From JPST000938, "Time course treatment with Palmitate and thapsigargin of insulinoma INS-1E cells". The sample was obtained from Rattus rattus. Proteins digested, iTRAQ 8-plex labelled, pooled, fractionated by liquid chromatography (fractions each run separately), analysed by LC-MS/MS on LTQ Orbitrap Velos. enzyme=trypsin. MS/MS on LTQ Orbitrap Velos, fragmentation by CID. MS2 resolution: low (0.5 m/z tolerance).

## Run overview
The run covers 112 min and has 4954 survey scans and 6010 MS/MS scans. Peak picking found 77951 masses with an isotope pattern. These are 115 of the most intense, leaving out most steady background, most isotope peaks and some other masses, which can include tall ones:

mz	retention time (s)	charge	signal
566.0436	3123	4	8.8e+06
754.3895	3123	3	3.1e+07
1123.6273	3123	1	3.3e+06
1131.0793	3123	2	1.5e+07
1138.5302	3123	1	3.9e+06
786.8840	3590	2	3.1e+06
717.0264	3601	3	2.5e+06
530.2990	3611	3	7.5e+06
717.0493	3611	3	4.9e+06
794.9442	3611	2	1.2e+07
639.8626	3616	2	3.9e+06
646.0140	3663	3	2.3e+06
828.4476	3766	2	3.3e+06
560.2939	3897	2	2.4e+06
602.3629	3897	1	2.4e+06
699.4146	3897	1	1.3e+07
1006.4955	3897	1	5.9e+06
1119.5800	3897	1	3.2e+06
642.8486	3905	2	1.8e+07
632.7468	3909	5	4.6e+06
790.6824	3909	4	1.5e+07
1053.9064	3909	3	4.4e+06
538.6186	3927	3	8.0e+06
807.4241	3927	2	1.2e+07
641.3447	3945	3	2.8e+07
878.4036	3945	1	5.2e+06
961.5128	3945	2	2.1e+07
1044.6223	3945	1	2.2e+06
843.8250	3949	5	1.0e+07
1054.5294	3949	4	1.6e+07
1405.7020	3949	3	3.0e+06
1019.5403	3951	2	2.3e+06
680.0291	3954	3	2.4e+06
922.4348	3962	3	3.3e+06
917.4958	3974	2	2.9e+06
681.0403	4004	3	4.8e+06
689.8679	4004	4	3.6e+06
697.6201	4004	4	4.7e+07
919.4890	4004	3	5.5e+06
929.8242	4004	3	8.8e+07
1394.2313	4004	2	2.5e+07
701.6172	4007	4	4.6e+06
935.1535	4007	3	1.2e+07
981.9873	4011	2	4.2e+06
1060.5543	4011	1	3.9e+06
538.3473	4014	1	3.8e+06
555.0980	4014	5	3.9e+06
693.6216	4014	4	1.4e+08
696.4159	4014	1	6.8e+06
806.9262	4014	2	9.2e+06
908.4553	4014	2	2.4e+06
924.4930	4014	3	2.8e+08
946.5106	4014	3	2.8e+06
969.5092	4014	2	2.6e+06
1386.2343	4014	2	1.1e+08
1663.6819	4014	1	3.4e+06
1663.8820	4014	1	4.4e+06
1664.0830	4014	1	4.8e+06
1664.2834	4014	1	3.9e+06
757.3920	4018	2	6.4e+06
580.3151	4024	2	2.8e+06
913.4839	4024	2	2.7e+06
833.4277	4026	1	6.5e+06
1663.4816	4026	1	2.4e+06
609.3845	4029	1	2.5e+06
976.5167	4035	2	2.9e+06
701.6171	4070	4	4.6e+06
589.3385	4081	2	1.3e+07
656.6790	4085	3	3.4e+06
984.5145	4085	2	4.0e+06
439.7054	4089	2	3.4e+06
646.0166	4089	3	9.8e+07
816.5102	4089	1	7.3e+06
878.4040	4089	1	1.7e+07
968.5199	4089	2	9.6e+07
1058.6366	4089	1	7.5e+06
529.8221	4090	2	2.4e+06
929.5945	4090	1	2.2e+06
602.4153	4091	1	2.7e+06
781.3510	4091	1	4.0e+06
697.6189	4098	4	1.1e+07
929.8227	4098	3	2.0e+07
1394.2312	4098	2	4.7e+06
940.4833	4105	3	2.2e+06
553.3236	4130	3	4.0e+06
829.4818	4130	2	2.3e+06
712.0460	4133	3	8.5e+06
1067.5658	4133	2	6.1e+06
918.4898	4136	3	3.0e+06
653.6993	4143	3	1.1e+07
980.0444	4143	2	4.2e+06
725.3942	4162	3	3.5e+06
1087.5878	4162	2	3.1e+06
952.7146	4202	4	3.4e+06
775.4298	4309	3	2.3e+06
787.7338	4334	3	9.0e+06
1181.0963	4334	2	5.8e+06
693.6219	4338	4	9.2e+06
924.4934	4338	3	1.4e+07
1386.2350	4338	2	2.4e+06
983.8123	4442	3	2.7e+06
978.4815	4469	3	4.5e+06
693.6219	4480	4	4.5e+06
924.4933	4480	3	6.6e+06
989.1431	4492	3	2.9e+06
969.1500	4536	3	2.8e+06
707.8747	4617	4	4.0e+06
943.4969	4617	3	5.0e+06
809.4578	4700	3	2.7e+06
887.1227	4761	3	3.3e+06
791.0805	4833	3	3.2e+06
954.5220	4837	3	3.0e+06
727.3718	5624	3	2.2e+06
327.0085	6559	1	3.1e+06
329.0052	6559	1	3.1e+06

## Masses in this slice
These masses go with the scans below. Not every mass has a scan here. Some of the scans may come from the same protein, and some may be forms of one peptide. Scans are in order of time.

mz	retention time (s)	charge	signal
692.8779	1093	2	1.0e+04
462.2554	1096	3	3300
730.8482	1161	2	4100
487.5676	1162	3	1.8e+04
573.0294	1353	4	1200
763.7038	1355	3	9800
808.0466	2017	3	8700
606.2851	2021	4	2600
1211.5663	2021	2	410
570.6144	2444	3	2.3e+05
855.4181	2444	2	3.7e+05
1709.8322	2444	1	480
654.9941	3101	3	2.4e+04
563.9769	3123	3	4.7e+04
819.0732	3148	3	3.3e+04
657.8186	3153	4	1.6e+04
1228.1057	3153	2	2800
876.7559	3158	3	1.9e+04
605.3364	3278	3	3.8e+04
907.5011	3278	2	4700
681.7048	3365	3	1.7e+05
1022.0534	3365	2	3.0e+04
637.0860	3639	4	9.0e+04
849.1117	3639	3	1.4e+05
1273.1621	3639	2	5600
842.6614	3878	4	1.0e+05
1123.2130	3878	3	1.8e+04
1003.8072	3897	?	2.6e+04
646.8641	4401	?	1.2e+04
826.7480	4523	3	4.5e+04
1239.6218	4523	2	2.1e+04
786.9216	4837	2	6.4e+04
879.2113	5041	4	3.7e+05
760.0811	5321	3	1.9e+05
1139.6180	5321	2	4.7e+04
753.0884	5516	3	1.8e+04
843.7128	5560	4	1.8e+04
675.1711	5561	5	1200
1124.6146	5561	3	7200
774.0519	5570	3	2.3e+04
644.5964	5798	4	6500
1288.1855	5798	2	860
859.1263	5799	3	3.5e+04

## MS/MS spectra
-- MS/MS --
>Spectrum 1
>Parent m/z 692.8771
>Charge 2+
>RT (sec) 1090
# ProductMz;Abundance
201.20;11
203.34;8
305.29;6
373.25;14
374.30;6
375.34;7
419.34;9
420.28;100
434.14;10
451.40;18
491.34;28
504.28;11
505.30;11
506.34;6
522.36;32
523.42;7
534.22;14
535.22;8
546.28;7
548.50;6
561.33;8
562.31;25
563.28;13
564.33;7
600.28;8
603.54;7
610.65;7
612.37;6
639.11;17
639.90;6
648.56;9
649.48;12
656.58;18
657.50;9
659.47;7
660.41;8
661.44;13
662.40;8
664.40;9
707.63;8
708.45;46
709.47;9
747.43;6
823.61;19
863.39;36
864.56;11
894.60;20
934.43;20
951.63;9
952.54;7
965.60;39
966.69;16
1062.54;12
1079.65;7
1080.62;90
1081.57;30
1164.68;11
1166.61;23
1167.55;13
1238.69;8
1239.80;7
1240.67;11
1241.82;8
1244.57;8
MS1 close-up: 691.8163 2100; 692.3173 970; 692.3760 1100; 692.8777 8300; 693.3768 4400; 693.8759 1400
Plausible peptides:
#1 [+304.2054]-DAADGEAK[+304.2054], firm, 99%
Protein: Brain acid soluble protein 1 (Basp1, Q05175, Rattus norvegicus)
Ions assigned: {"451.40": "y1", "522.36": "y2", "708.45": "y4", "823.61": "y5", "894.60": "y6", "965.60": "y7", "420.28": "b1", "491.34": "b2", "562.31": "b3", "863.39": "b6", "934.43": "b7", "505.30": "y2-NH3", "659.47": "b4-H2O", "534.22": "a3", "523.42": "y2 iso1", "709.47": "y4 iso1", "864.56": "b6 iso1", "966.69": "y7 iso1"}

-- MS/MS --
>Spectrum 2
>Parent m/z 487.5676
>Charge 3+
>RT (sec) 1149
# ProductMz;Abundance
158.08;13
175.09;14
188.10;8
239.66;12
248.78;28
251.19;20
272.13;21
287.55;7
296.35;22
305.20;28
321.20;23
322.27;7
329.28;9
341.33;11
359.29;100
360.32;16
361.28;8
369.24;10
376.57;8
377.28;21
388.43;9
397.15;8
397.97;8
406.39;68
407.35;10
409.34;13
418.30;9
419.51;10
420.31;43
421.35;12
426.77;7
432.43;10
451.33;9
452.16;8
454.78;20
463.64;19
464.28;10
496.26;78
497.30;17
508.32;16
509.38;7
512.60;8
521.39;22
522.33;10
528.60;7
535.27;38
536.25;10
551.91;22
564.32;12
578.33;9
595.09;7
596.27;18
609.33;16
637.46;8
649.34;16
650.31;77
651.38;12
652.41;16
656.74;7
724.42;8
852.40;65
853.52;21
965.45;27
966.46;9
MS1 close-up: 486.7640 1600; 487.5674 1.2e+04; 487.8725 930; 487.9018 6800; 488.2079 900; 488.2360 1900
Plausible peptides:
#1 [+304.2054]-DDDSDLHSPR, firm, 99%
Protein: RCG57450 (rCG_57450, A6JH59, Rattus norvegicus)
Ions assigned: {"175.09": "y1", "272.13": "y2", "359.29": "y3", "496.26": "y4", "248.78": "y4^2+", "609.33": "y5", "305.20": "y5^2+", "724.42": "y6", "406.39": "y7^2+", "463.64": "y8^2+", "521.39": "y9^2+", "420.31": "b1", "535.27": "b2", "650.31": "b3", "852.40": "b5", "426.77": "b5^2+", "965.45": "b6", "551.91": "b7^2+", "158.08": "y1-NH3", "397.15": "y7-H2O^2+", "360.32": "y3 iso1", "421.35": "b1 iso1", "497.30": "y4 iso1", "536.25": "b2 iso1", "651.38": "b3 iso1", "853.52": "b5 iso1", "966.46": "b6 iso1"}

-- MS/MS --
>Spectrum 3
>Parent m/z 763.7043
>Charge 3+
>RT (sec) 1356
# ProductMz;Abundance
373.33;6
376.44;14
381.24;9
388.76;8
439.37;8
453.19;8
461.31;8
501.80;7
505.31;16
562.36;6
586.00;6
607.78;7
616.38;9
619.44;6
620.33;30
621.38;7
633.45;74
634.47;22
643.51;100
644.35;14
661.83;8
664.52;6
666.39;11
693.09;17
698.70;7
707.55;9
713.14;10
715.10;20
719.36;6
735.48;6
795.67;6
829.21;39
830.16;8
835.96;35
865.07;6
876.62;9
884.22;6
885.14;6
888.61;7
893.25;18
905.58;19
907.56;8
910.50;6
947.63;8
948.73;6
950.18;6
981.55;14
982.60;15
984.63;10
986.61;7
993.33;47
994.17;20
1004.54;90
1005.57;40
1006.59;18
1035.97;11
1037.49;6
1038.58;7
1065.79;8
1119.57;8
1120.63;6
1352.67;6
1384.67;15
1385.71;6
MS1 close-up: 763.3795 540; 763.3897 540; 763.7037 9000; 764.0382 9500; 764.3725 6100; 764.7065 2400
Plausible peptides:
#1 [+304.2054]-AEDREPPADGAQDATGTQR, firm, 99%
Protein: Ubiquitin carboxyl-terminal hydrolase 8 (Usp8, D3ZN39, Rattus norvegicus)
Ions assigned: {"461.31": "y4", "562.36": "y5", "633.45": "y6", "876.62": "y8", "947.63": "y9", "1004.54": "y10", "1119.57": "y11", "1384.67": "y14", "693.09": "y14^2+", "893.25": "y17^2+", "376.44": "b1", "505.31": "b2", "620.33": "b3", "388.76": "b4^2+", "905.58": "b5", "453.19": "b5^2+", "501.80": "b6^2+", "586.00": "b8^2+", "643.51": "b9^2+", "707.55": "b11^2+", "829.21": "b13^2+", "616.38": "y6-NH3", "986.61": "y10-H2O", "984.63": "b6-H2O", "621.38": "b3 iso1", "634.47": "y6 iso1", "1005.57": "y10 iso1", "1120.63": "y11 iso1", "1385.71": "y14 iso1"}

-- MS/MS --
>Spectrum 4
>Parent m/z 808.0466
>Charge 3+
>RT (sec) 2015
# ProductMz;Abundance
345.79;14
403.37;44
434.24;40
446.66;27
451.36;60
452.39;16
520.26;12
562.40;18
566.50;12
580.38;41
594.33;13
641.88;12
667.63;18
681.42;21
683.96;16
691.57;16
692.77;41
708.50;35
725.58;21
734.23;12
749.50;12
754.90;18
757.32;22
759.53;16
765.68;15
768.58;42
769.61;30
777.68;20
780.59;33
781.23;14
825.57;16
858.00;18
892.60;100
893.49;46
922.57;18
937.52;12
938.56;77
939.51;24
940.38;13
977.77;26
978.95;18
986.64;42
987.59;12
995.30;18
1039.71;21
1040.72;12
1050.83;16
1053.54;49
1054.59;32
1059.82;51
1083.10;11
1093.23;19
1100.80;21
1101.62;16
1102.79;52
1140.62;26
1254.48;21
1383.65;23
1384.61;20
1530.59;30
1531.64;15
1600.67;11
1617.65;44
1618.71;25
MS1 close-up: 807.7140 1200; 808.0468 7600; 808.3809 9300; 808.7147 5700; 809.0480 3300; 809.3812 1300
Plausible peptides:
#1 [+304.2054]-EC[+57.0215]SSGLDSNEM[+15.9949]SPQEK[+304.2054], firm, 99%
Protein: HEAT repeat-containing protein 3 (Heatr3, D3ZV81, Rattus norvegicus)
Ions assigned: {"451.36": "y1", "580.38": "y2", "708.50": "y3", "403.37": "y4^2+", "892.60": "y5", "1039.71": "y6", "520.26": "y6^2+", "641.88": "y8^2+", "995.30": "y15^2+", "434.24": "b1", "594.33": "b2", "681.42": "b3", "768.58": "b4", "825.57": "b5", "938.56": "b6", "1053.54": "b7", "1140.62": "b8", "1254.48": "b9", "1383.65": "b10", "692.77": "b10^2+", "1530.59": "b11", "1617.65": "b12", "858.00": "b13^2+", "986.64": "b15^2+", "452.39": "y1 iso1", "893.49": "y5 iso1", "939.51": "b6 iso1", "1040.72": "y6 iso1", "1054.59": "b7 iso1", "1384.61": "b10 iso1", "1531.64": "b11 iso1", "1618.71": "b12 iso1"}

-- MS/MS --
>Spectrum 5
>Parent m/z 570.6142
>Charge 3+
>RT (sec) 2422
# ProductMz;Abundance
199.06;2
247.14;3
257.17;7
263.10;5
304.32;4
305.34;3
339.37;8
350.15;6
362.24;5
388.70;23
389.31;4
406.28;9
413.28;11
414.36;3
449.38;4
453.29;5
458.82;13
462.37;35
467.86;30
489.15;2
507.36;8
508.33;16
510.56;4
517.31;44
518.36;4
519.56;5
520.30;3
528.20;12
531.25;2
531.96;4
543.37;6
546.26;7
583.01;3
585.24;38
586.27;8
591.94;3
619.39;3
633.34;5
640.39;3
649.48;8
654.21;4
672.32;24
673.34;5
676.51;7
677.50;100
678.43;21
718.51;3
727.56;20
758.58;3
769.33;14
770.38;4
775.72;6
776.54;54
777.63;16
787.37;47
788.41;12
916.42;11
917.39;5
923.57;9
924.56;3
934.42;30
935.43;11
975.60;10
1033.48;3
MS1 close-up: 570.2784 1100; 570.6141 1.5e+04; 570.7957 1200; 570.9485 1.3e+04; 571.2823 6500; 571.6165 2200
Plausible peptides:
#1 [+304.2054]-TTGIVM[+15.9949]DSGDGVTH, firm, 99%
Protein: Actin, cytoplasmic 2 (Actg1, P63259, Rattus norvegicus) (or a close relative)
Ions assigned: {"257.17": "y2", "413.28": "y4", "528.20": "y5", "585.24": "y6", "672.32": "y7", "787.37": "y8", "934.42": "y9", "467.86": "y9^2+", "1033.48": "y10", "517.31": "y10^2+", "406.28": "b1", "507.36": "b2", "677.50": "b4", "339.37": "b4^2+", "776.54": "b5", "923.57": "b6", "462.37": "b6^2+", "591.94": "b9^2+", "727.56": "b12^2+", "916.42": "y9-H2O", "458.82": "y9-H2O^2+", "508.33": "y10-H2O^2+", "758.58": "b5-H2O", "640.39": "b10-H2O^2+", "414.36": "y4 iso1", "586.27": "y6 iso1", "673.34": "y7 iso1", "678.43": "b4 iso1", "777.63": "b5 iso1", "788.41": "y8 iso1", "917.39": "y9-H2O iso1", "924.56": "b6 iso1", "935.43": "y9 iso1"}

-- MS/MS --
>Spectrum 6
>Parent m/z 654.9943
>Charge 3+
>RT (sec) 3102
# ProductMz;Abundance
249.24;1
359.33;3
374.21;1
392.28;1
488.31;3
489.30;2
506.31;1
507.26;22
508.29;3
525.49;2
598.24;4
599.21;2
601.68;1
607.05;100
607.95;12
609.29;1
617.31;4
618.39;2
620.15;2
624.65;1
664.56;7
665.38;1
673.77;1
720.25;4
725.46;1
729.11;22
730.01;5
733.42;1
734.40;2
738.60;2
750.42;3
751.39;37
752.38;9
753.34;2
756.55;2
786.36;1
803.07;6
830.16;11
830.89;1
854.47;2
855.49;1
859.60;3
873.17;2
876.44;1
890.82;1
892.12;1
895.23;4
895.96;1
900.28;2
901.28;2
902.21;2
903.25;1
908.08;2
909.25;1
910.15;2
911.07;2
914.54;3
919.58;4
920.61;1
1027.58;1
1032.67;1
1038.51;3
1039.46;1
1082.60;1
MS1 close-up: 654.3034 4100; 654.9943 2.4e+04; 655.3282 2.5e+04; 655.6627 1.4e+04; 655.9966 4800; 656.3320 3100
Plausible peptides:
#1 [+304.2054]-SDEDYLYREELAR, firm, 99%
Protein: NADPH--cytochrome P450 reductase (Por, P00388, Rattus norvegicus)
Ions assigned: {"359.33": "y3", "488.31": "y4", "617.31": "y5", "525.49": "y8^2+", "607.05": "y9^2+", "664.56": "y10^2+", "729.11": "y11^2+", "507.26": "b2", "751.39": "b4", "914.54": "b5", "803.07": "b10^2+", "859.60": "b11^2+", "895.23": "b12^2+", "919.58": "y7-NH3", "508.29": "b2 iso1", "618.39": "y5 iso1", "752.38": "b4 iso1", "920.61": "y7-NH3 iso1"}

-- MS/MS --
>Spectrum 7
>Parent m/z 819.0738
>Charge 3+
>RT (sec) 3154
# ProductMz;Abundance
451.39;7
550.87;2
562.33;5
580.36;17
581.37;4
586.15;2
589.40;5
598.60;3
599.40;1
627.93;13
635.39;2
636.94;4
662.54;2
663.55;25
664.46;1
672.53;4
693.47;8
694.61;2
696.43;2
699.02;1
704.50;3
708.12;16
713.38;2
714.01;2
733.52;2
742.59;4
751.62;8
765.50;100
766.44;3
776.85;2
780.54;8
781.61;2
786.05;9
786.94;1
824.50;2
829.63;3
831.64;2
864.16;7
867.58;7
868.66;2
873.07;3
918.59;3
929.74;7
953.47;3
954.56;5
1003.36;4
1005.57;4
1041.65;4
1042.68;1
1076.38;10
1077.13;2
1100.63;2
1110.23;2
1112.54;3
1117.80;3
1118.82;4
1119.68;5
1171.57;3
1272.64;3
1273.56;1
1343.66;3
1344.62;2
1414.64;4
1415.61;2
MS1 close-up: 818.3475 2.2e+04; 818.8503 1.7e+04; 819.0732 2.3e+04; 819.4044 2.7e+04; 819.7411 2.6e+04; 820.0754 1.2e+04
Plausible peptides:
#1 [+304.2054]-DFEQEM[+15.9949]ATAASSSSLEK[+304.2054], firm, 99%
Protein: Actin, cytoplasmic 2 (Actg1, P63259, Rattus norvegicus) (or a close relative)
Ions assigned: {"451.39": "y1", "580.36": "y2", "693.47": "y3", "780.54": "y4", "867.58": "y5", "954.56": "y6", "1041.65": "y7", "1112.54": "y8", "696.43": "b3", "953.47": "b5", "1100.63": "b6", "1171.57": "b7", "1272.64": "b8", "636.94": "b8^2+", "1343.66": "b9", "672.53": "b9^2+", "1414.64": "b10", "708.12": "b10^2+", "562.33": "y2-H2O", "627.93": "b8-H2O^2+", "663.55": "b9-H2O^2+", "786.05": "b12-H2O^2+", "873.07": "b14-H2O^2+", "581.37": "y2 iso1", "694.61": "y3 iso1", "781.61": "y4 iso1", "868.66": "y5 iso1", "1042.68": "y7 iso1", "1273.56": "b8 iso1", "1344.62": "b9 iso1", "1415.61": "b10 iso1"}

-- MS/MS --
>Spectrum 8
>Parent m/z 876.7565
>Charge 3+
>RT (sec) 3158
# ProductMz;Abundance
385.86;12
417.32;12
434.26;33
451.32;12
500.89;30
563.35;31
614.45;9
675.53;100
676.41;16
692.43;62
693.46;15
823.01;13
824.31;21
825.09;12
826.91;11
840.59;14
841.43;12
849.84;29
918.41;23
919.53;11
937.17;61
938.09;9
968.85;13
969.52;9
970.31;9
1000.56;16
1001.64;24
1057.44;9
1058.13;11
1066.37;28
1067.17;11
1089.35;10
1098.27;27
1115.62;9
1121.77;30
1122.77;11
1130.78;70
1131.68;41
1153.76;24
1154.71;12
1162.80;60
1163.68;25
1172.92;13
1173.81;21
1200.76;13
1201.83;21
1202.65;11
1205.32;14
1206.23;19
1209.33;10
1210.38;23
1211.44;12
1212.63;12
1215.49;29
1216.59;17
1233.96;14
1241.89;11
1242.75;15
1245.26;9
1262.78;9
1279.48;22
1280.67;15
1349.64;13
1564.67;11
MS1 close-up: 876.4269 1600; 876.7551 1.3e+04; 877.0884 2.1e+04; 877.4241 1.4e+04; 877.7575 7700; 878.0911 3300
Plausible peptides:
#1 [+304.2054]-EEEPEM[+15.9949]VDSFDTERYK[+304.2054], firm, 99%
Protein: Mitochondrial ribosomal protein L55 (Predicted), isoform CRA_a (Mrpl55, A6HEY4, Rattus norvegicus)
Ions assigned: {"451.32": "y1", "614.45": "y2", "385.86": "y3^2+", "1000.56": "y5", "500.89": "y5^2+", "1115.62": "y6", "1262.78": "y7", "1349.64": "y8", "675.53": "y8^2+", "968.85": "y13^2+", "1098.27": "y15^2+", "434.26": "b1", "563.35": "b2", "692.43": "b3", "918.41": "b5", "1279.48": "b8", "693.46": "b3 iso1", "919.53": "b5 iso1", "1280.67": "b8 iso1"}

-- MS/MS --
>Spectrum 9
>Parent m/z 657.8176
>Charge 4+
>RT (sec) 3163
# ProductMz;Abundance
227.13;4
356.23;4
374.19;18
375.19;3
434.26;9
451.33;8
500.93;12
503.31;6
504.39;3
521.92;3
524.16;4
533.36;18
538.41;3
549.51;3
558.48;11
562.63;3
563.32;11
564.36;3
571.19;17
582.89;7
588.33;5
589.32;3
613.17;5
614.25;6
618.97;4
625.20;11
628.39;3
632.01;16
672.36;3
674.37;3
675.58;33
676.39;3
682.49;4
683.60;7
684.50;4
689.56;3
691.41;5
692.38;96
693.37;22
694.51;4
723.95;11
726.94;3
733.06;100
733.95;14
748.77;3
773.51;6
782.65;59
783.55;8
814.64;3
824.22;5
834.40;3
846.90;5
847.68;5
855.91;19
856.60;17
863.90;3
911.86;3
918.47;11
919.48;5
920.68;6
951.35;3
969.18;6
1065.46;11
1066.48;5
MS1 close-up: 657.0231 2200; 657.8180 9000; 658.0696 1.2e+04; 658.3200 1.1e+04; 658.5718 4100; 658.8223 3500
The same neutral mass as scan 8, at another charge and at about the same time. Shared peaks include scan 8's b1, b2, b3, b5, y1, y5^2+, y8^2+ and y13^2+.
Plausible peptides:
#1 [+304.2054]-EEEPEM[+15.9949]VDSFDTERYK[+304.2054], firm, 99%
Protein: Mitochondrial ribosomal protein L55 (Predicted), isoform CRA_a (Mrpl55, A6HEY4, Rattus norvegicus)
Ions assigned: {"451.33": "y1", "500.93": "y5^2+", "558.48": "y6^2+", "675.58": "y8^2+", "733.06": "y9^2+", "782.65": "y10^2+", "855.91": "y11^2+", "571.19": "y11^3+", "969.18": "y13^2+", "434.26": "b1", "563.32": "b2", "692.38": "b3", "918.47": "b5", "1065.46": "b6", "533.36": "b6^2+", "723.95": "y9-H2O^2+", "674.37": "b3-H2O", "564.36": "b2 iso1", "693.37": "b3 iso1", "919.48": "b5 iso1", "1066.48": "b6 iso1"}

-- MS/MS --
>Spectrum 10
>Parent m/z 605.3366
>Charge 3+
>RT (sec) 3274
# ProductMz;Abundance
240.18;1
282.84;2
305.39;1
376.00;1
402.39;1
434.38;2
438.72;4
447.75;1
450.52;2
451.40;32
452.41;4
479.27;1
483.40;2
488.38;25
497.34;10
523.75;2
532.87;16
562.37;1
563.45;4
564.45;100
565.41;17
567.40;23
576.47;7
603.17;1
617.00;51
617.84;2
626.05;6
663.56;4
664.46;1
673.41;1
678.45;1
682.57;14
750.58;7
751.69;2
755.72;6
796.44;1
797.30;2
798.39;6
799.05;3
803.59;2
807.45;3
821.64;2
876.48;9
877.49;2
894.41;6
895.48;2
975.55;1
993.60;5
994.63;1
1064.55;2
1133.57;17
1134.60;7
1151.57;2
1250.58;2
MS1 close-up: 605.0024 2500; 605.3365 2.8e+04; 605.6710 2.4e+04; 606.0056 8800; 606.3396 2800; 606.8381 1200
Plausible peptides:
#1 [+304.2054]-EDEESVASVIK[+304.2054], firm, 99%
Protein: Mucin-13 (Muc13, P97881, Rattus norvegicus)
Ions assigned: {"451.40": "y1", "564.45": "y2", "663.56": "y3", "750.58": "y4", "821.64": "y5", "807.45": "b4", "894.41": "b5", "993.60": "b6", "497.34": "b6^2+", "1064.55": "b7", "532.87": "b7^2+", "1151.57": "b8", "576.47": "b8^2+", "626.05": "b9^2+", "682.57": "b10^2+", "876.48": "b5-H2O", "438.72": "b5-H2O^2+", "488.38": "b6-H2O^2+", "523.75": "b7-H2O^2+", "1133.57": "b8-H2O", "567.40": "b8-H2O^2+", "617.00": "b9-H2O^2+", "452.41": "y1 iso1", "565.41": "y2 iso1", "664.46": "y3 iso1", "751.69": "y4 iso1", "877.49": "b5-H2O iso1", "895.48": "b5 iso1", "994.63": "b6 iso1", "1134.60": "b8-H2O iso1"}

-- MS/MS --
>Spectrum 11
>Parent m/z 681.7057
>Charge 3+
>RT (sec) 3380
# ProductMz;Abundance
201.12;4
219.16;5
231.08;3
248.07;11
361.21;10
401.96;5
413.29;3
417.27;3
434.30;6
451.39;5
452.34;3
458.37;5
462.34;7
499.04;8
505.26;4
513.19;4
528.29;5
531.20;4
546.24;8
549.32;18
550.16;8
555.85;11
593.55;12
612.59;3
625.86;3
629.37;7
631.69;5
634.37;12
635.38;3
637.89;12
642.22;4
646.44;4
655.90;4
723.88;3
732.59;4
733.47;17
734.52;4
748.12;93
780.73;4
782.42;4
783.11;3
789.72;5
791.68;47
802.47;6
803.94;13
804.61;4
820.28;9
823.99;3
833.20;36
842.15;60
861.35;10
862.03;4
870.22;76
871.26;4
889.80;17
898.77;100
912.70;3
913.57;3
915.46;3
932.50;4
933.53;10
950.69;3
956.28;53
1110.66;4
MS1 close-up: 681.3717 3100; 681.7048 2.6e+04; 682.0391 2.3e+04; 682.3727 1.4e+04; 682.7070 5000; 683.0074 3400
Plausible peptides:
#1 [+304.2054]-EAEVSLK[+304.2054]ESTLDN, firm, 99%
Protein: PC4 and SFRS1-interacting protein (Psip1, Q812D1, Rattus norvegicus)
Ions assigned: {"248.07": "y2", "361.21": "y3", "462.34": "y4", "549.32": "y5", "1110.66": "y7", "555.85": "y7^2+", "612.59": "y8^2+", "655.90": "y9^2+", "434.30": "b1", "505.26": "b2", "634.37": "b3", "733.47": "b4", "933.53": "b6", "748.12": "b8^2+", "791.68": "b9^2+", "842.15": "b10^2+", "898.77": "b11^2+", "956.28": "b12^2+", "231.08": "y2-NH3", "802.47": "b5-H2O", "833.20": "b10-H2O^2+", "889.80": "b11-H2O^2+", "550.16": "y5 iso1", "635.38": "b3 iso1", "734.52": "b4 iso1"}

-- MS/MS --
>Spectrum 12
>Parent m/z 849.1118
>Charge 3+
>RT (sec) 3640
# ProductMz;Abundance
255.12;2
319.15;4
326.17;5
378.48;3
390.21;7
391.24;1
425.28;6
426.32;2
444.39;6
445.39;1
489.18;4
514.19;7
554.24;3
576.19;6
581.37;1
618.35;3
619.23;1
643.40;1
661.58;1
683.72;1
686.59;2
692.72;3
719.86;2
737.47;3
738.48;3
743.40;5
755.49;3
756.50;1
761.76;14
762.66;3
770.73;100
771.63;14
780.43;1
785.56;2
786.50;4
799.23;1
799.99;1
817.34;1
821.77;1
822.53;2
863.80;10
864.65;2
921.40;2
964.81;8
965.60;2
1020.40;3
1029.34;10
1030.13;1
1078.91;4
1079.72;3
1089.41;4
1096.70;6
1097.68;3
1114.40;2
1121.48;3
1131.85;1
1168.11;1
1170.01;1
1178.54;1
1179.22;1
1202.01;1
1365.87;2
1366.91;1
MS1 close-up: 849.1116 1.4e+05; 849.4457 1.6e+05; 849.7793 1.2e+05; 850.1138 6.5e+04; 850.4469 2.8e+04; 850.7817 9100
Plausible peptides:
#1 [+42.0106]-M[+15.9949]EAVESDADPK[+304.2054]AAIPVDLRR, firm, 99%
Protein: General transcription factor 3C polypeptide 5 (Gtf3c5, A1L1K6, Rattus norvegicus)
Ions assigned: {"444.39": "y3", "755.49": "y6", "378.48": "y6^2+", "770.73": "y11^2+", "863.80": "y13^2+", "964.81": "y15^2+", "1029.34": "y16^2+", "1078.91": "y17^2+", "1114.40": "y18^2+", "319.15": "b2", "390.21": "b3", "489.18": "b4", "618.35": "b5", "737.47": "y6-H2O", "738.48": "y6-NH3", "761.76": "y11-H2O^2+", "391.24": "b3 iso1", "445.39": "y3 iso1", "619.23": "b5 iso1", "756.50": "y6 iso1"}

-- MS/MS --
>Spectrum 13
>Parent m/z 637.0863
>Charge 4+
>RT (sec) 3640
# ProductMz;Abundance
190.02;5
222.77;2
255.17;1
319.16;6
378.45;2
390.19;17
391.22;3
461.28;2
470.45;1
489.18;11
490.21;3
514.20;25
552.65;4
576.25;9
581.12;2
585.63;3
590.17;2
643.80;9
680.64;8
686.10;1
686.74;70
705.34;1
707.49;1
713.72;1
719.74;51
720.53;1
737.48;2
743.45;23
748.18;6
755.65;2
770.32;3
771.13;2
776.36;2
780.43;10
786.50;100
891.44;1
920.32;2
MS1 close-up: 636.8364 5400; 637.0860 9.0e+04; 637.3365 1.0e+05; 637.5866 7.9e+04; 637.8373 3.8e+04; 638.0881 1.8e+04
The same neutral mass as scan 12, at another charge and at about the same time. The peaks in common include scan 12's b2, b3, b4, y6^2+ and y11^2+.
Plausible peptides:
#1 [+42.0106]-M[+15.9949]EAVESDADPK[+304.2054]AAIPVDLRR, firm, 99%
Protein: General transcription factor 3C polypeptide 5 (Gtf3c5, A1L1K6, Rattus norvegicus)
Ions assigned: {"378.45": "y6^2+", "770.32": "y11^2+", "514.20": "y11^3+", "576.25": "y13^3+", "643.80": "y15^3+", "686.74": "y16^3+", "719.74": "y17^3+", "743.45": "y18^3+", "786.50": "y19^3+", "190.02": "b1", "319.16": "b2", "390.19": "b3", "489.18": "b4", "680.64": "y16-H2O^3+", "391.22": "b3 iso1", "490.21": "b4 iso1"}

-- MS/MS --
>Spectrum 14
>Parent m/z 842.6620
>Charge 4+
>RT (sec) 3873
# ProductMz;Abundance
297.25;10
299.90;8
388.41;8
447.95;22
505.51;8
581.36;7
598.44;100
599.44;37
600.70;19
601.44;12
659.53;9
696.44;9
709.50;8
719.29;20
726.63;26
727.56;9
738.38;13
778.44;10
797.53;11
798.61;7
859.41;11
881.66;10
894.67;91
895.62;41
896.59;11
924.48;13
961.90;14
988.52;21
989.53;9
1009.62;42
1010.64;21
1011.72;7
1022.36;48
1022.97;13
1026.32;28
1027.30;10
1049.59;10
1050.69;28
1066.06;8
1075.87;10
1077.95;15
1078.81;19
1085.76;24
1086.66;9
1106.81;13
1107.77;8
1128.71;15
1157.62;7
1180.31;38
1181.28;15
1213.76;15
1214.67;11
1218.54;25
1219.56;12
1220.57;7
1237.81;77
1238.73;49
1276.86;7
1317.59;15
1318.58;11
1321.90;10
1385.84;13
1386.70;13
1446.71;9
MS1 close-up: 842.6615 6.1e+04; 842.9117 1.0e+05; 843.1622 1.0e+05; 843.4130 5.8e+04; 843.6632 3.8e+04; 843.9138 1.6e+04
Plausible peptides:
#1 [+304.2054]-EM[+15.9949]DYETEVEM[+15.9949]EK[+304.2054]GFDPAQPLNVR, firm, 99%
Protein: Nucleoporin 160 (Nup160, D3ZBL6, Rattus norvegicus)
Ions assigned: {"388.41": "y3", "598.44": "y5", "299.90": "y5^2+", "726.63": "y6", "797.53": "y7", "894.67": "y8", "447.95": "y8^2+", "1009.62": "y9", "505.51": "y9^2+", "1213.76": "y11", "961.90": "y14^2+", "1026.32": "y15^2+", "1075.87": "y16^2+", "581.36": "b2", "696.44": "b3", "859.41": "b4", "988.52": "b5", "1218.54": "b7", "1317.59": "b8", "1446.71": "b9", "1077.95": "b12^2+", "1106.81": "b13^2+", "1180.31": "b14^2+", "1237.81": "b15^2+", "1321.90": "b17^2+", "1385.84": "b18^2+", "709.50": "y6-NH3", "599.44": "y5 iso1", "727.56": "y6 iso1", "798.61": "y7 iso1", "895.62": "y8 iso1", "989.53": "b5 iso1", "1010.64": "y9 iso1", "1214.67": "y11 iso1", "1219.56": "b7 iso1", "1318.58": "b8 iso1"}

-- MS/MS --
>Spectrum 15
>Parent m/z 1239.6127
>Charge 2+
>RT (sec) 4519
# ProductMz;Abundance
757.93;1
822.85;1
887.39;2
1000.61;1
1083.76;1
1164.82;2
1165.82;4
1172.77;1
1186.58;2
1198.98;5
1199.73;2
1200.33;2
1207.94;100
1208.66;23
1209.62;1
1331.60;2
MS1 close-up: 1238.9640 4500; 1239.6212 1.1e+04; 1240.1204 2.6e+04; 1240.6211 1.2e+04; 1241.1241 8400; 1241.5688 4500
Plausible peptides:
#1 [+42.0106]-AQALSEEEFQRM[+15.9949]QTQLLELR, tentative, 60%
Protein: GRIP1-associated protein 1 (Gripap1, Q9JHZ4, Rattus norvegicus), if the peptide is right
Ions assigned: {"1000.61": "y8", "1331.60": "b11"}

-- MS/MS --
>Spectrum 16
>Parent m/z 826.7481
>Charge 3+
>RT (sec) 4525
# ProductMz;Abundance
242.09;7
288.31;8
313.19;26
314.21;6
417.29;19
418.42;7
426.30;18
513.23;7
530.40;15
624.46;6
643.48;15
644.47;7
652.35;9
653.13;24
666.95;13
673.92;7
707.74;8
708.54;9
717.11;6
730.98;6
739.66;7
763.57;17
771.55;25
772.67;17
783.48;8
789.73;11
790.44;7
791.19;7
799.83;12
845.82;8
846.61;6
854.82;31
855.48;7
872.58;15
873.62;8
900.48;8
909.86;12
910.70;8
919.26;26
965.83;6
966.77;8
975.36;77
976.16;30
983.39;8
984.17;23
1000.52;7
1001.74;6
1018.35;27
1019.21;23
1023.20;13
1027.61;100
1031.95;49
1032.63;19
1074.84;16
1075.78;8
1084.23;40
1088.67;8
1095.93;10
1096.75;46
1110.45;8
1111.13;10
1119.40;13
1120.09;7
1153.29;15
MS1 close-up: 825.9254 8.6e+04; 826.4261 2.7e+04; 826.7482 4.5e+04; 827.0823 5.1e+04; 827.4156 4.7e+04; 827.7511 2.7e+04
Plausible peptides:
#1 [+42.0106]-AQALSEEEFQRM[+15.9949]QTQLLELR, firm, 99%
Protein: GRIP1-associated protein 1 (Gripap1, Q9JHZ4, Rattus norvegicus)
Ions assigned: {"288.31": "y2", "417.29": "y3", "530.40": "y4", "643.48": "y5", "771.55": "y6", "872.58": "y7", "1000.52": "y8", "652.35": "y10^2+", "919.26": "y14^2+", "1119.40": "y18^2+", "242.09": "b2", "313.19": "b3", "426.30": "b4", "513.23": "b5", "900.48": "b8", "975.36": "b16^2+", "1031.95": "b17^2+", "1095.93": "b18^2+", "855.48": "y7-NH3", "730.98": "b12-H2O^2+", "854.82": "y13^2+ or b14^2+", "418.42": "y3 iso1", "644.47": "y5 iso1", "873.62": "y7 iso1"}

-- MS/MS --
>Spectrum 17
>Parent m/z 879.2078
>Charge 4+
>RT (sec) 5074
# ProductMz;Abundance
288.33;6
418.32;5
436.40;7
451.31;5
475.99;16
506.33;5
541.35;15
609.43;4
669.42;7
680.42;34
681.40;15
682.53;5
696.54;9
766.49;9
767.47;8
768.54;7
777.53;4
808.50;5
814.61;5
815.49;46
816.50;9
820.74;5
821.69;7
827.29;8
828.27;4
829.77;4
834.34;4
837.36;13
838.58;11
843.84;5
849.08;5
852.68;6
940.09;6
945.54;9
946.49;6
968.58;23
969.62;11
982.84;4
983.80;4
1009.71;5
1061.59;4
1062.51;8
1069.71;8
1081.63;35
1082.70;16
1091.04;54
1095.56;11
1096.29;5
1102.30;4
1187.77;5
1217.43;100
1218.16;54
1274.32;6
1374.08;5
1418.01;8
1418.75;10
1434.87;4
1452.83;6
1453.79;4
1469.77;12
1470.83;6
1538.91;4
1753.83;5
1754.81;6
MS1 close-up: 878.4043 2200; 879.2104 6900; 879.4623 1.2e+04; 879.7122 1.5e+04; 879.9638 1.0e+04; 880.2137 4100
Plausible peptides:
#1 [+304.2054]-SNYVSLLPDVYDW[+31.9898]PESSLK[+304.2054]PPQIPE, speculative, 30%
Protein: Malic enzyme (Me2, A0A0G2K502, Rattus norvegicus), if the peptide is right
Ions assigned: {"680.42": "y6", "1061.59": "y15^2+", "1217.43": "y18^2+", "1374.08": "y21^2+", "506.33": "b2", "669.42": "b3", "968.58": "b6", "1081.63": "b7", "541.35": "b7^2+", "1418.01": "b19^2+", "1095.56": "y7-NH3", "837.36": "b5-H2O", "1538.91": "b11-NH3", "827.29": "b12-H2O^2+ or a5", "681.40": "y6 iso1", "969.62": "b6 iso1", "1082.70": "b7 iso1"}

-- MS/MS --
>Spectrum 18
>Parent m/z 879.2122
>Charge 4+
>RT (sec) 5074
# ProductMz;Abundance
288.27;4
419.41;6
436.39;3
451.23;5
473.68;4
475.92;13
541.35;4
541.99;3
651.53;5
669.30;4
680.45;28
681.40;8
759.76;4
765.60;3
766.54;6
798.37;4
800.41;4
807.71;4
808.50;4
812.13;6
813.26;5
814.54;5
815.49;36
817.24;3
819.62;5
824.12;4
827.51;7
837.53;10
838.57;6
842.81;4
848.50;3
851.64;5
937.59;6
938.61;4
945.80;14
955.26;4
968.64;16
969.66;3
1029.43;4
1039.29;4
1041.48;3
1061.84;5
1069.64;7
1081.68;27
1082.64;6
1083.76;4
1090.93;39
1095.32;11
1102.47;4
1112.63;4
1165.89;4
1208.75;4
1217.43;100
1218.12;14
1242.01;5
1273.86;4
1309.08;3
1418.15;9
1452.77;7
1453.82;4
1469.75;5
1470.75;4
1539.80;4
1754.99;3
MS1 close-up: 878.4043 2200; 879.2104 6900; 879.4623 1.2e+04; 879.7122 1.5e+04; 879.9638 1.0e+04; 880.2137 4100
Plausible peptides:
#1 [+304.2054]-SNYVSLLPDVYDW[+31.9898]PESSLK[+304.2054]PPQIPE, speculative, 30%
Protein: Malic enzyme (Me2, A0A0G2K502, Rattus norvegicus), if the peptide is right
Ions assigned: {"680.45": "y6", "1112.63": "y7", "1061.84": "y15^2+", "1217.43": "y18^2+", "1273.86": "y19^2+", "669.30": "b3", "968.64": "b6", "1081.68": "b7", "1418.15": "b19^2+", "1090.93": "b23^3+", "651.53": "b3-H2O", "837.53": "b5-H2O", "475.92": "b6-H2O^2+", "681.40": "y6 iso1", "969.66": "b6 iso1", "1082.64": "b7 iso1"}

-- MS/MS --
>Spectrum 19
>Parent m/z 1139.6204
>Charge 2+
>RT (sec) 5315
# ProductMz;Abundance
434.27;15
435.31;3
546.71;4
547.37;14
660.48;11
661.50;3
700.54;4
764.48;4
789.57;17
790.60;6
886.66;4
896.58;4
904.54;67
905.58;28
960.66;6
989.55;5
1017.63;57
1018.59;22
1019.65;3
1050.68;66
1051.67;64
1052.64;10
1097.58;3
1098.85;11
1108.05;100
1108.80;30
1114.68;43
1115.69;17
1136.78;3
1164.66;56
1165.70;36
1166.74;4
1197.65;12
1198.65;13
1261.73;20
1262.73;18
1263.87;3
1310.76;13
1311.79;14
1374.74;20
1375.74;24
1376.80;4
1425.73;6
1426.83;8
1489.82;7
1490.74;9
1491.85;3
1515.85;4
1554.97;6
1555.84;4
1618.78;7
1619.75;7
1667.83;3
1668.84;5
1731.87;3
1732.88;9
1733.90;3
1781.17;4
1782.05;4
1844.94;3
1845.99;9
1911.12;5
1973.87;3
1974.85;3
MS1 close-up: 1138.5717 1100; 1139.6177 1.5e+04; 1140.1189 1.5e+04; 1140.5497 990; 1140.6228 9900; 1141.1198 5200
Plausible peptides:
#1 [+304.2054]-ELLEDLFPGPVTLVM[+15.9949]ER, firm, 99%
Protein: Threonylcarbamoyl-AMP synthase (Yrdc, Q499R4, Rattus norvegicus)
Ions assigned: {"764.48": "y6", "960.66": "y8", "1114.68": "y10", "1374.74": "y12", "1489.82": "y13", "1618.78": "y14", "1731.87": "y15", "1844.94": "y16", "434.27": "b1", "547.37": "b2", "660.48": "b3", "789.57": "b4", "904.54": "b5", "1164.66": "b7", "1097.58": "y10-NH3", "886.66": "b5-H2O", "989.55": "a6", "1136.78": "a7", "1017.63": "y9 or b6", "1261.73": "y11 or b8", "435.31": "b1 iso1", "661.50": "b3 iso1", "790.60": "b4 iso1", "905.58": "b5 iso1", "1115.69": "y10 iso1", "1165.70": "b7 iso1", "1619.75": "y14 iso1"}

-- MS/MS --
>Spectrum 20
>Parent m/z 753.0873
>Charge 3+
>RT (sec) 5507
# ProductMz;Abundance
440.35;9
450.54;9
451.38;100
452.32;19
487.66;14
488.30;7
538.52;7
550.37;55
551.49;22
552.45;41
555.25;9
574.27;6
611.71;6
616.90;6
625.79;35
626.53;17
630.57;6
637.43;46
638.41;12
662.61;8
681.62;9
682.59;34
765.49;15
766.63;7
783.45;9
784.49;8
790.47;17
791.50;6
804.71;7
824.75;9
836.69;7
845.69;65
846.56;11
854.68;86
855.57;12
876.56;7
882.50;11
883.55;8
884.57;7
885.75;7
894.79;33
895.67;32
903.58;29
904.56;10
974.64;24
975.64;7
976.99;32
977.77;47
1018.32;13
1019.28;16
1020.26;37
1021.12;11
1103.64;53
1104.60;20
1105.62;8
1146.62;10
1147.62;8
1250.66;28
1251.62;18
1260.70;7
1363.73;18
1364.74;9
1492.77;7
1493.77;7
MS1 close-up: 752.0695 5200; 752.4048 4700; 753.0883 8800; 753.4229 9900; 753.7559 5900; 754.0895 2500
Plausible peptides:
#1 [+304.2054]-DIEQIAEFLEQSVK[+304.2054], firm, 99%
Protein: DNA ligase 1 (Lig1, Q9JHY8, Rattus norvegicus)
Ions assigned: {"451.38": "y1", "550.37": "y2", "637.43": "y3", "765.49": "y4", "662.61": "b3", "790.47": "b4", "903.58": "b5", "974.64": "b6", "1103.64": "b7", "552.45": "b7^2+", "1250.66": "b8", "625.79": "b8^2+", "1363.73": "b9", "682.59": "b9^2+", "1492.77": "b10", "854.68": "b12^2+", "876.56": "y5-H2O", "616.90": "b8-H2O^2+", "845.69": "b12-H2O^2+", "452.32": "y1 iso1", "551.49": "y2 iso1", "638.41": "y3 iso1", "766.63": "y4 iso1", "791.50": "b4 iso1", "904.56": "b5 iso1", "975.64": "b6 iso1", "1104.60": "b7 iso1", "1251.62": "b8 iso1", "1364.74": "b9 iso1", "1493.77": "b10 iso1"}

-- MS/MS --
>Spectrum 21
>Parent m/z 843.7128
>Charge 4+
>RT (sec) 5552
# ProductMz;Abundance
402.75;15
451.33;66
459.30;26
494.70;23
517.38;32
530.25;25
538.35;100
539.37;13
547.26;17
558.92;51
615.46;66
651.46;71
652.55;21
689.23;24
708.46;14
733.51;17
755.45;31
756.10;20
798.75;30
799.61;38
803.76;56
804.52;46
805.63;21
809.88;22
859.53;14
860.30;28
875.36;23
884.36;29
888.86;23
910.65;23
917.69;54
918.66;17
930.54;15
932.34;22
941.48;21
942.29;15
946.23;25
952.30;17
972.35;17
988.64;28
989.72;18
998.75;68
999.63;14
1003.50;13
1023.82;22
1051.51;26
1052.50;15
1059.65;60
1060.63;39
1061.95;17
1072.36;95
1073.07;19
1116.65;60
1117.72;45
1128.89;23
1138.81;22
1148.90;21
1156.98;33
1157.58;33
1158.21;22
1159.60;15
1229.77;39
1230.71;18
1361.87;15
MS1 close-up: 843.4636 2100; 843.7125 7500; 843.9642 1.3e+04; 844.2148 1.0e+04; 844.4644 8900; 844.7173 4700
Plausible peptides:
#1 [+304.2054]-LVSEAIAAGIFNDLGSGSNIDLC[+57.0215]VISK[+304.2054], firm, 99%
Protein: Proteasome subunit beta type-7 (Psmb7, Q9JHW0, Rattus norvegicus)
Ions assigned: {"451.33": "y1", "538.35": "y2", "651.46": "y3", "910.65": "y5", "1138.81": "y7", "755.45": "y11^2+", "941.48": "y15^2+", "998.75": "y16^2+", "1072.36": "y17^2+", "1128.89": "y18^2+", "1156.98": "y19^2+", "517.38": "b2", "917.69": "b6", "988.64": "b7", "1059.65": "b8", "1116.65": "b9", "1229.77": "b10", "803.76": "b13^2+", "860.30": "b14^2+", "888.86": "b15^2+", "733.51": "b4 or y4-NH3", "539.37": "y2 iso1", "652.55": "y3 iso1", "918.66": "b6 iso1", "989.72": "b7 iso1", "1060.63": "b8 iso1", "1230.71": "b10 iso1"}

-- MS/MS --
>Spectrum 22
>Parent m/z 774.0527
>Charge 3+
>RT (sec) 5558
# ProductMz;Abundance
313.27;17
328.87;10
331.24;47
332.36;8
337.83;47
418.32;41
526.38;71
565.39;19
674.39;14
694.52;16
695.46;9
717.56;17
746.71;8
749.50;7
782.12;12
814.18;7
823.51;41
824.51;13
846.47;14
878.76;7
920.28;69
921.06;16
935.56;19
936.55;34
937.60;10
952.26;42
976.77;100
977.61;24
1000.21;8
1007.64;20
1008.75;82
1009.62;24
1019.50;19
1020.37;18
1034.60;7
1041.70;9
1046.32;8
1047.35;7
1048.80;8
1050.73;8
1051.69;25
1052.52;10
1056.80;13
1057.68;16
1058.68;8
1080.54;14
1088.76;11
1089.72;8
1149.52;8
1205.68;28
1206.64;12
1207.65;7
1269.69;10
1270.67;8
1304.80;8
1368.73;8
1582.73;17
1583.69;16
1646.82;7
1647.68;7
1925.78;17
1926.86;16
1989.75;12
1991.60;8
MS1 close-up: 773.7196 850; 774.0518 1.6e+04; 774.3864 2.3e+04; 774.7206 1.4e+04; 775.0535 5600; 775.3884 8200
Plausible peptides:
#1 [+304.2054]-LFEELAM[+15.9949]DVYDEVDRR, firm, 99%
Protein: ARF GTPase-activating protein GIT1 (Git1, Q9Z272, Rattus norvegicus) (or a close relative)
Ions assigned: {"331.24": "y2", "674.39": "y5", "337.83": "y5^2+", "1051.69": "y8", "526.38": "y8^2+", "749.50": "y12^2+", "814.18": "y13^2+", "878.76": "y14^2+", "952.26": "y15^2+", "418.32": "b1", "565.39": "b2", "694.52": "b3", "823.51": "b4", "936.55": "b5", "1007.64": "b6", "1269.69": "b8", "1368.73": "b9", "1646.82": "b11", "313.27": "y2-H2O", "1034.60": "y8-NH3", "1149.52": "y9-NH3", "695.46": "b3 iso1", "824.51": "b4 iso1", "937.60": "b5 iso1", "1052.52": "y8 iso1", "1270.67": "b8 iso1", "1647.68": "b11 iso1"}

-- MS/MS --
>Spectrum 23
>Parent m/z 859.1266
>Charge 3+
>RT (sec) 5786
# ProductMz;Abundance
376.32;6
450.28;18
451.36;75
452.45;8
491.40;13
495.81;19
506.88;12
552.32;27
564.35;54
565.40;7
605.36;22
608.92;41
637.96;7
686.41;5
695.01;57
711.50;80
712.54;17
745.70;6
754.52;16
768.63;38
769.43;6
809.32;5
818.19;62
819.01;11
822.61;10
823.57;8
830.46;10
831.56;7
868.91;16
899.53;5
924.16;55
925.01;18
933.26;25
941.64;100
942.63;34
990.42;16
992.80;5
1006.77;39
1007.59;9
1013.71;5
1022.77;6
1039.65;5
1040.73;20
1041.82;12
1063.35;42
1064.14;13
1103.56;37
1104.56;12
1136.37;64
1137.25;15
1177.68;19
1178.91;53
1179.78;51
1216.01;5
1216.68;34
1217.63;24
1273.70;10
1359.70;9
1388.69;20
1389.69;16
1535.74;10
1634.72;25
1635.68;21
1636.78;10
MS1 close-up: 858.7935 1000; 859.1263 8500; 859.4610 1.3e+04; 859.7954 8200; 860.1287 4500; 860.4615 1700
Plausible peptides:
#1 [+304.2054]-ADNPQC[+57.0215]LLGDFVTEFLK[+304.2054], firm, 99%
Protein: Rab3 GTPase-activating protein catalytic subunit (Fragments) (Rab3gap1, P69735, Rattus norvegicus)
Ions assigned: {"451.36": "y1", "564.35": "y2", "711.50": "y3", "941.64": "y5", "1040.73": "y6", "1359.70": "y9", "376.32": "b1", "491.40": "b2", "605.36": "b3", "830.46": "b5", "990.42": "b6", "495.81": "b6^2+", "1103.56": "b7", "552.32": "b7^2+", "1216.68": "b8", "608.92": "b8^2+", "1273.70": "b9", "1388.69": "b10", "695.01": "b10^2+", "1535.74": "b11", "768.63": "b11^2+", "1634.72": "b12", "818.19": "b12^2+", "868.91": "b13^2+", "933.26": "b14^2+", "1006.77": "b15^2+", "1063.35": "b16^2+", "822.61": "y4-H2O", "1022.77": "y6-H2O", "924.16": "b14-H2O^2+", "452.45": "y1 iso1", "565.40": "y2 iso1", "712.54": "y3 iso1", "942.63": "y5 iso1", "1041.82": "y6 iso1", "1104.56": "b7 iso1", "1217.63": "b8 iso1", "1389.69": "b10 iso1", "1635.68": "b12 iso1"}

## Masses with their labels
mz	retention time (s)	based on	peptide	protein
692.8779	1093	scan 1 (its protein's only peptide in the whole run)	[+304.2054]-DAADGEAK[+304.2054]	Basp1 (rests on one peptide)
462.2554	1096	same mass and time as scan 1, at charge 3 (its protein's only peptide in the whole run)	[+304.2054]-DAADGEAK[+304.2054]	Basp1 (rests on one peptide)
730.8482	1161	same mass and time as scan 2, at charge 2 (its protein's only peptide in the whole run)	[+304.2054]-DDDSDLHSPR	RCG57450 (A6JH59) (rests on one peptide)
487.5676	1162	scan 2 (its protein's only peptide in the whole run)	[+304.2054]-DDDSDLHSPR	RCG57450 (A6JH59) (rests on one peptide)
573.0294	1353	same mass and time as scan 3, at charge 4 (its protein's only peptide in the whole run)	[+304.2054]-AEDREPPADGAQDATGTQR	Usp8 (rests on one peptide)
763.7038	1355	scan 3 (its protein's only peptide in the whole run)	[+304.2054]-AEDREPPADGAQDATGTQR	Usp8 (rests on one peptide)
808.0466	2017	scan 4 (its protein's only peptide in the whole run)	[+304.2054]-EC[+57.0215]SSGLDSNEM[+15.9949]SPQEK[+304.2054]	Heatr3 (rests on one peptide)
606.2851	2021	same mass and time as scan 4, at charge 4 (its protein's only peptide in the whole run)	[+304.2054]-EC[+57.0215]SSGLDSNEM[+15.9949]SPQEK[+304.2054]	Heatr3 (rests on one peptide)
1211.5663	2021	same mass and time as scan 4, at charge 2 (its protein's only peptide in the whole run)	[+304.2054]-EC[+57.0215]SSGLDSNEM[+15.9949]SPQEK[+304.2054]	Heatr3 (rests on one peptide)
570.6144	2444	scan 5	[+304.2054]-TTGIVM[+15.9949]DSGDGVTH	Actg1 (or a close relative)
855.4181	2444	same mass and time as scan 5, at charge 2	[+304.2054]-TTGIVM[+15.9949]DSGDGVTH	Actg1 (or a close relative)
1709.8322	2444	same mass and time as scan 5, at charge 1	[+304.2054]-TTGIVM[+15.9949]DSGDGVTH	Actg1 (or a close relative)
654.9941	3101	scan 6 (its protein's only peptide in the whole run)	[+304.2054]-SDEDYLYREELAR	Por (rests on one peptide)
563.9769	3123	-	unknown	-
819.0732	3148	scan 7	[+304.2054]-DFEQEM[+15.9949]ATAASSSSLEK[+304.2054]	Actg1 (or a close relative)
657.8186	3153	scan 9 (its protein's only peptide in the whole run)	[+304.2054]-EEEPEM[+15.9949]VDSFDTERYK[+304.2054]	Mrpl55 (rests on one peptide)
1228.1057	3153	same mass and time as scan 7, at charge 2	[+304.2054]-DFEQEM[+15.9949]ATAASSSSLEK[+304.2054]	Actg1 (or a close relative)
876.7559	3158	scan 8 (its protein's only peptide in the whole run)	[+304.2054]-EEEPEM[+15.9949]VDSFDTERYK[+304.2054]	Mrpl55 (rests on one peptide)
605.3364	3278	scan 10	[+304.2054]-EDEESVASVIK[+304.2054]	Muc13
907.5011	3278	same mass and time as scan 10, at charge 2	[+304.2054]-EDEESVASVIK[+304.2054]	Muc13
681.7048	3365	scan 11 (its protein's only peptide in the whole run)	[+304.2054]-EAEVSLK[+304.2054]ESTLDN	Psip1 (rests on one peptide)
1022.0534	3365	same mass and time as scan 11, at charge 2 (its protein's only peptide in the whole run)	[+304.2054]-EAEVSLK[+304.2054]ESTLDN	Psip1 (rests on one peptide)
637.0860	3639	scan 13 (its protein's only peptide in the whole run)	[+42.0106]-M[+15.9949]EAVESDADPK[+304.2054]AAIPVDLRR	Gtf3c5 (rests on one peptide)
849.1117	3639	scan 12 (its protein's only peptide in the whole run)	[+42.0106]-M[+15.9949]EAVESDADPK[+304.2054]AAIPVDLRR	Gtf3c5 (rests on one peptide)
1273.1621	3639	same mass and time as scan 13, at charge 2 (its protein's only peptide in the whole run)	[+42.0106]-M[+15.9949]EAVESDADPK[+304.2054]AAIPVDLRR	Gtf3c5 (rests on one peptide)
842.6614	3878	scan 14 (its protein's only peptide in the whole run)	[+304.2054]-EM[+15.9949]DYETEVEM[+15.9949]EK[+304.2054]GFDPAQPLNVR	Nup160 (rests on one peptide)
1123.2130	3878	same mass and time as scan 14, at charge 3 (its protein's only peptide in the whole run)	[+304.2054]-EM[+15.9949]DYETEVEM[+15.9949]EK[+304.2054]GFDPAQPLNVR	Nup160 (rests on one peptide)
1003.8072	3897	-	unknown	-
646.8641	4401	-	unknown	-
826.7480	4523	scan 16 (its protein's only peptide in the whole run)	[+42.0106]-AQALSEEEFQRM[+15.9949]QTQLLELR	Gripap1 (rests on one peptide)
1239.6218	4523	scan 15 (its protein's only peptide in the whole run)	[+42.0106]-AQALSEEEFQRM[+15.9949]QTQLLELR (uncertain)	Gripap1, if the peptide is right (rests on one peptide)
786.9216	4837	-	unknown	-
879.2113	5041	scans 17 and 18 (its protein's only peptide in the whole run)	[+304.2054]-SNYVSLLPDVYDW[+31.9898]PESSLK[+304.2054]PPQIPE (only a guess)	Me2, if the peptide is right (rests on one peptide)
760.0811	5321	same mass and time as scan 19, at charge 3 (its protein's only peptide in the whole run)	[+304.2054]-ELLEDLFPGPVTLVM[+15.9949]ER	Yrdc (rests on one peptide)
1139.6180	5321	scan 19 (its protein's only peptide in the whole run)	[+304.2054]-ELLEDLFPGPVTLVM[+15.9949]ER	Yrdc (rests on one peptide)
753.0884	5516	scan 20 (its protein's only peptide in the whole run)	[+304.2054]-DIEQIAEFLEQSVK[+304.2054]	Lig1 (rests on one peptide)
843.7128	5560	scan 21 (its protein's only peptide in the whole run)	[+304.2054]-LVSEAIAAGIFNDLGSGSNIDLC[+57.0215]VISK[+304.2054]	Psmb7 (rests on one peptide)
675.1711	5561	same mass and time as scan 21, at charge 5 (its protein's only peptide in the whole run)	[+304.2054]-LVSEAIAAGIFNDLGSGSNIDLC[+57.0215]VISK[+304.2054]	Psmb7 (rests on one peptide)
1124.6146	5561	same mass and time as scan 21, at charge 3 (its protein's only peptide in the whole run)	[+304.2054]-LVSEAIAAGIFNDLGSGSNIDLC[+57.0215]VISK[+304.2054]	Psmb7 (rests on one peptide)
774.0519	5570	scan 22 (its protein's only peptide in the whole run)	[+304.2054]-LFEELAM[+15.9949]DVYDEVDRR	Git1 (or a close relative) (rests on one peptide)
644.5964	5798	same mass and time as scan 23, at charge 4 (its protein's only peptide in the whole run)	[+304.2054]-ADNPQC[+57.0215]LLGDFVTEFLK[+304.2054]	Rab3gap1 (rests on one peptide)
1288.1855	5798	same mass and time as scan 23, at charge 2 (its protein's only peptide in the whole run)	[+304.2054]-ADNPQC[+57.0215]LLGDFVTEFLK[+304.2054]	Rab3gap1 (rests on one peptide)
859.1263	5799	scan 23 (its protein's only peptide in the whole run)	[+304.2054]-ADNPQC[+57.0215]LLGDFVTEFLK[+304.2054]	Rab3gap1 (rests on one peptide)

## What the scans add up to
- Scans 5 and 7: 2 peptides of Actin, cytoplasmic 2 (Actg1, P63259, Rattus norvegicus). These scans cover residues 148-161 and 222-238 of its 375 residues. Each could also come from a close relative.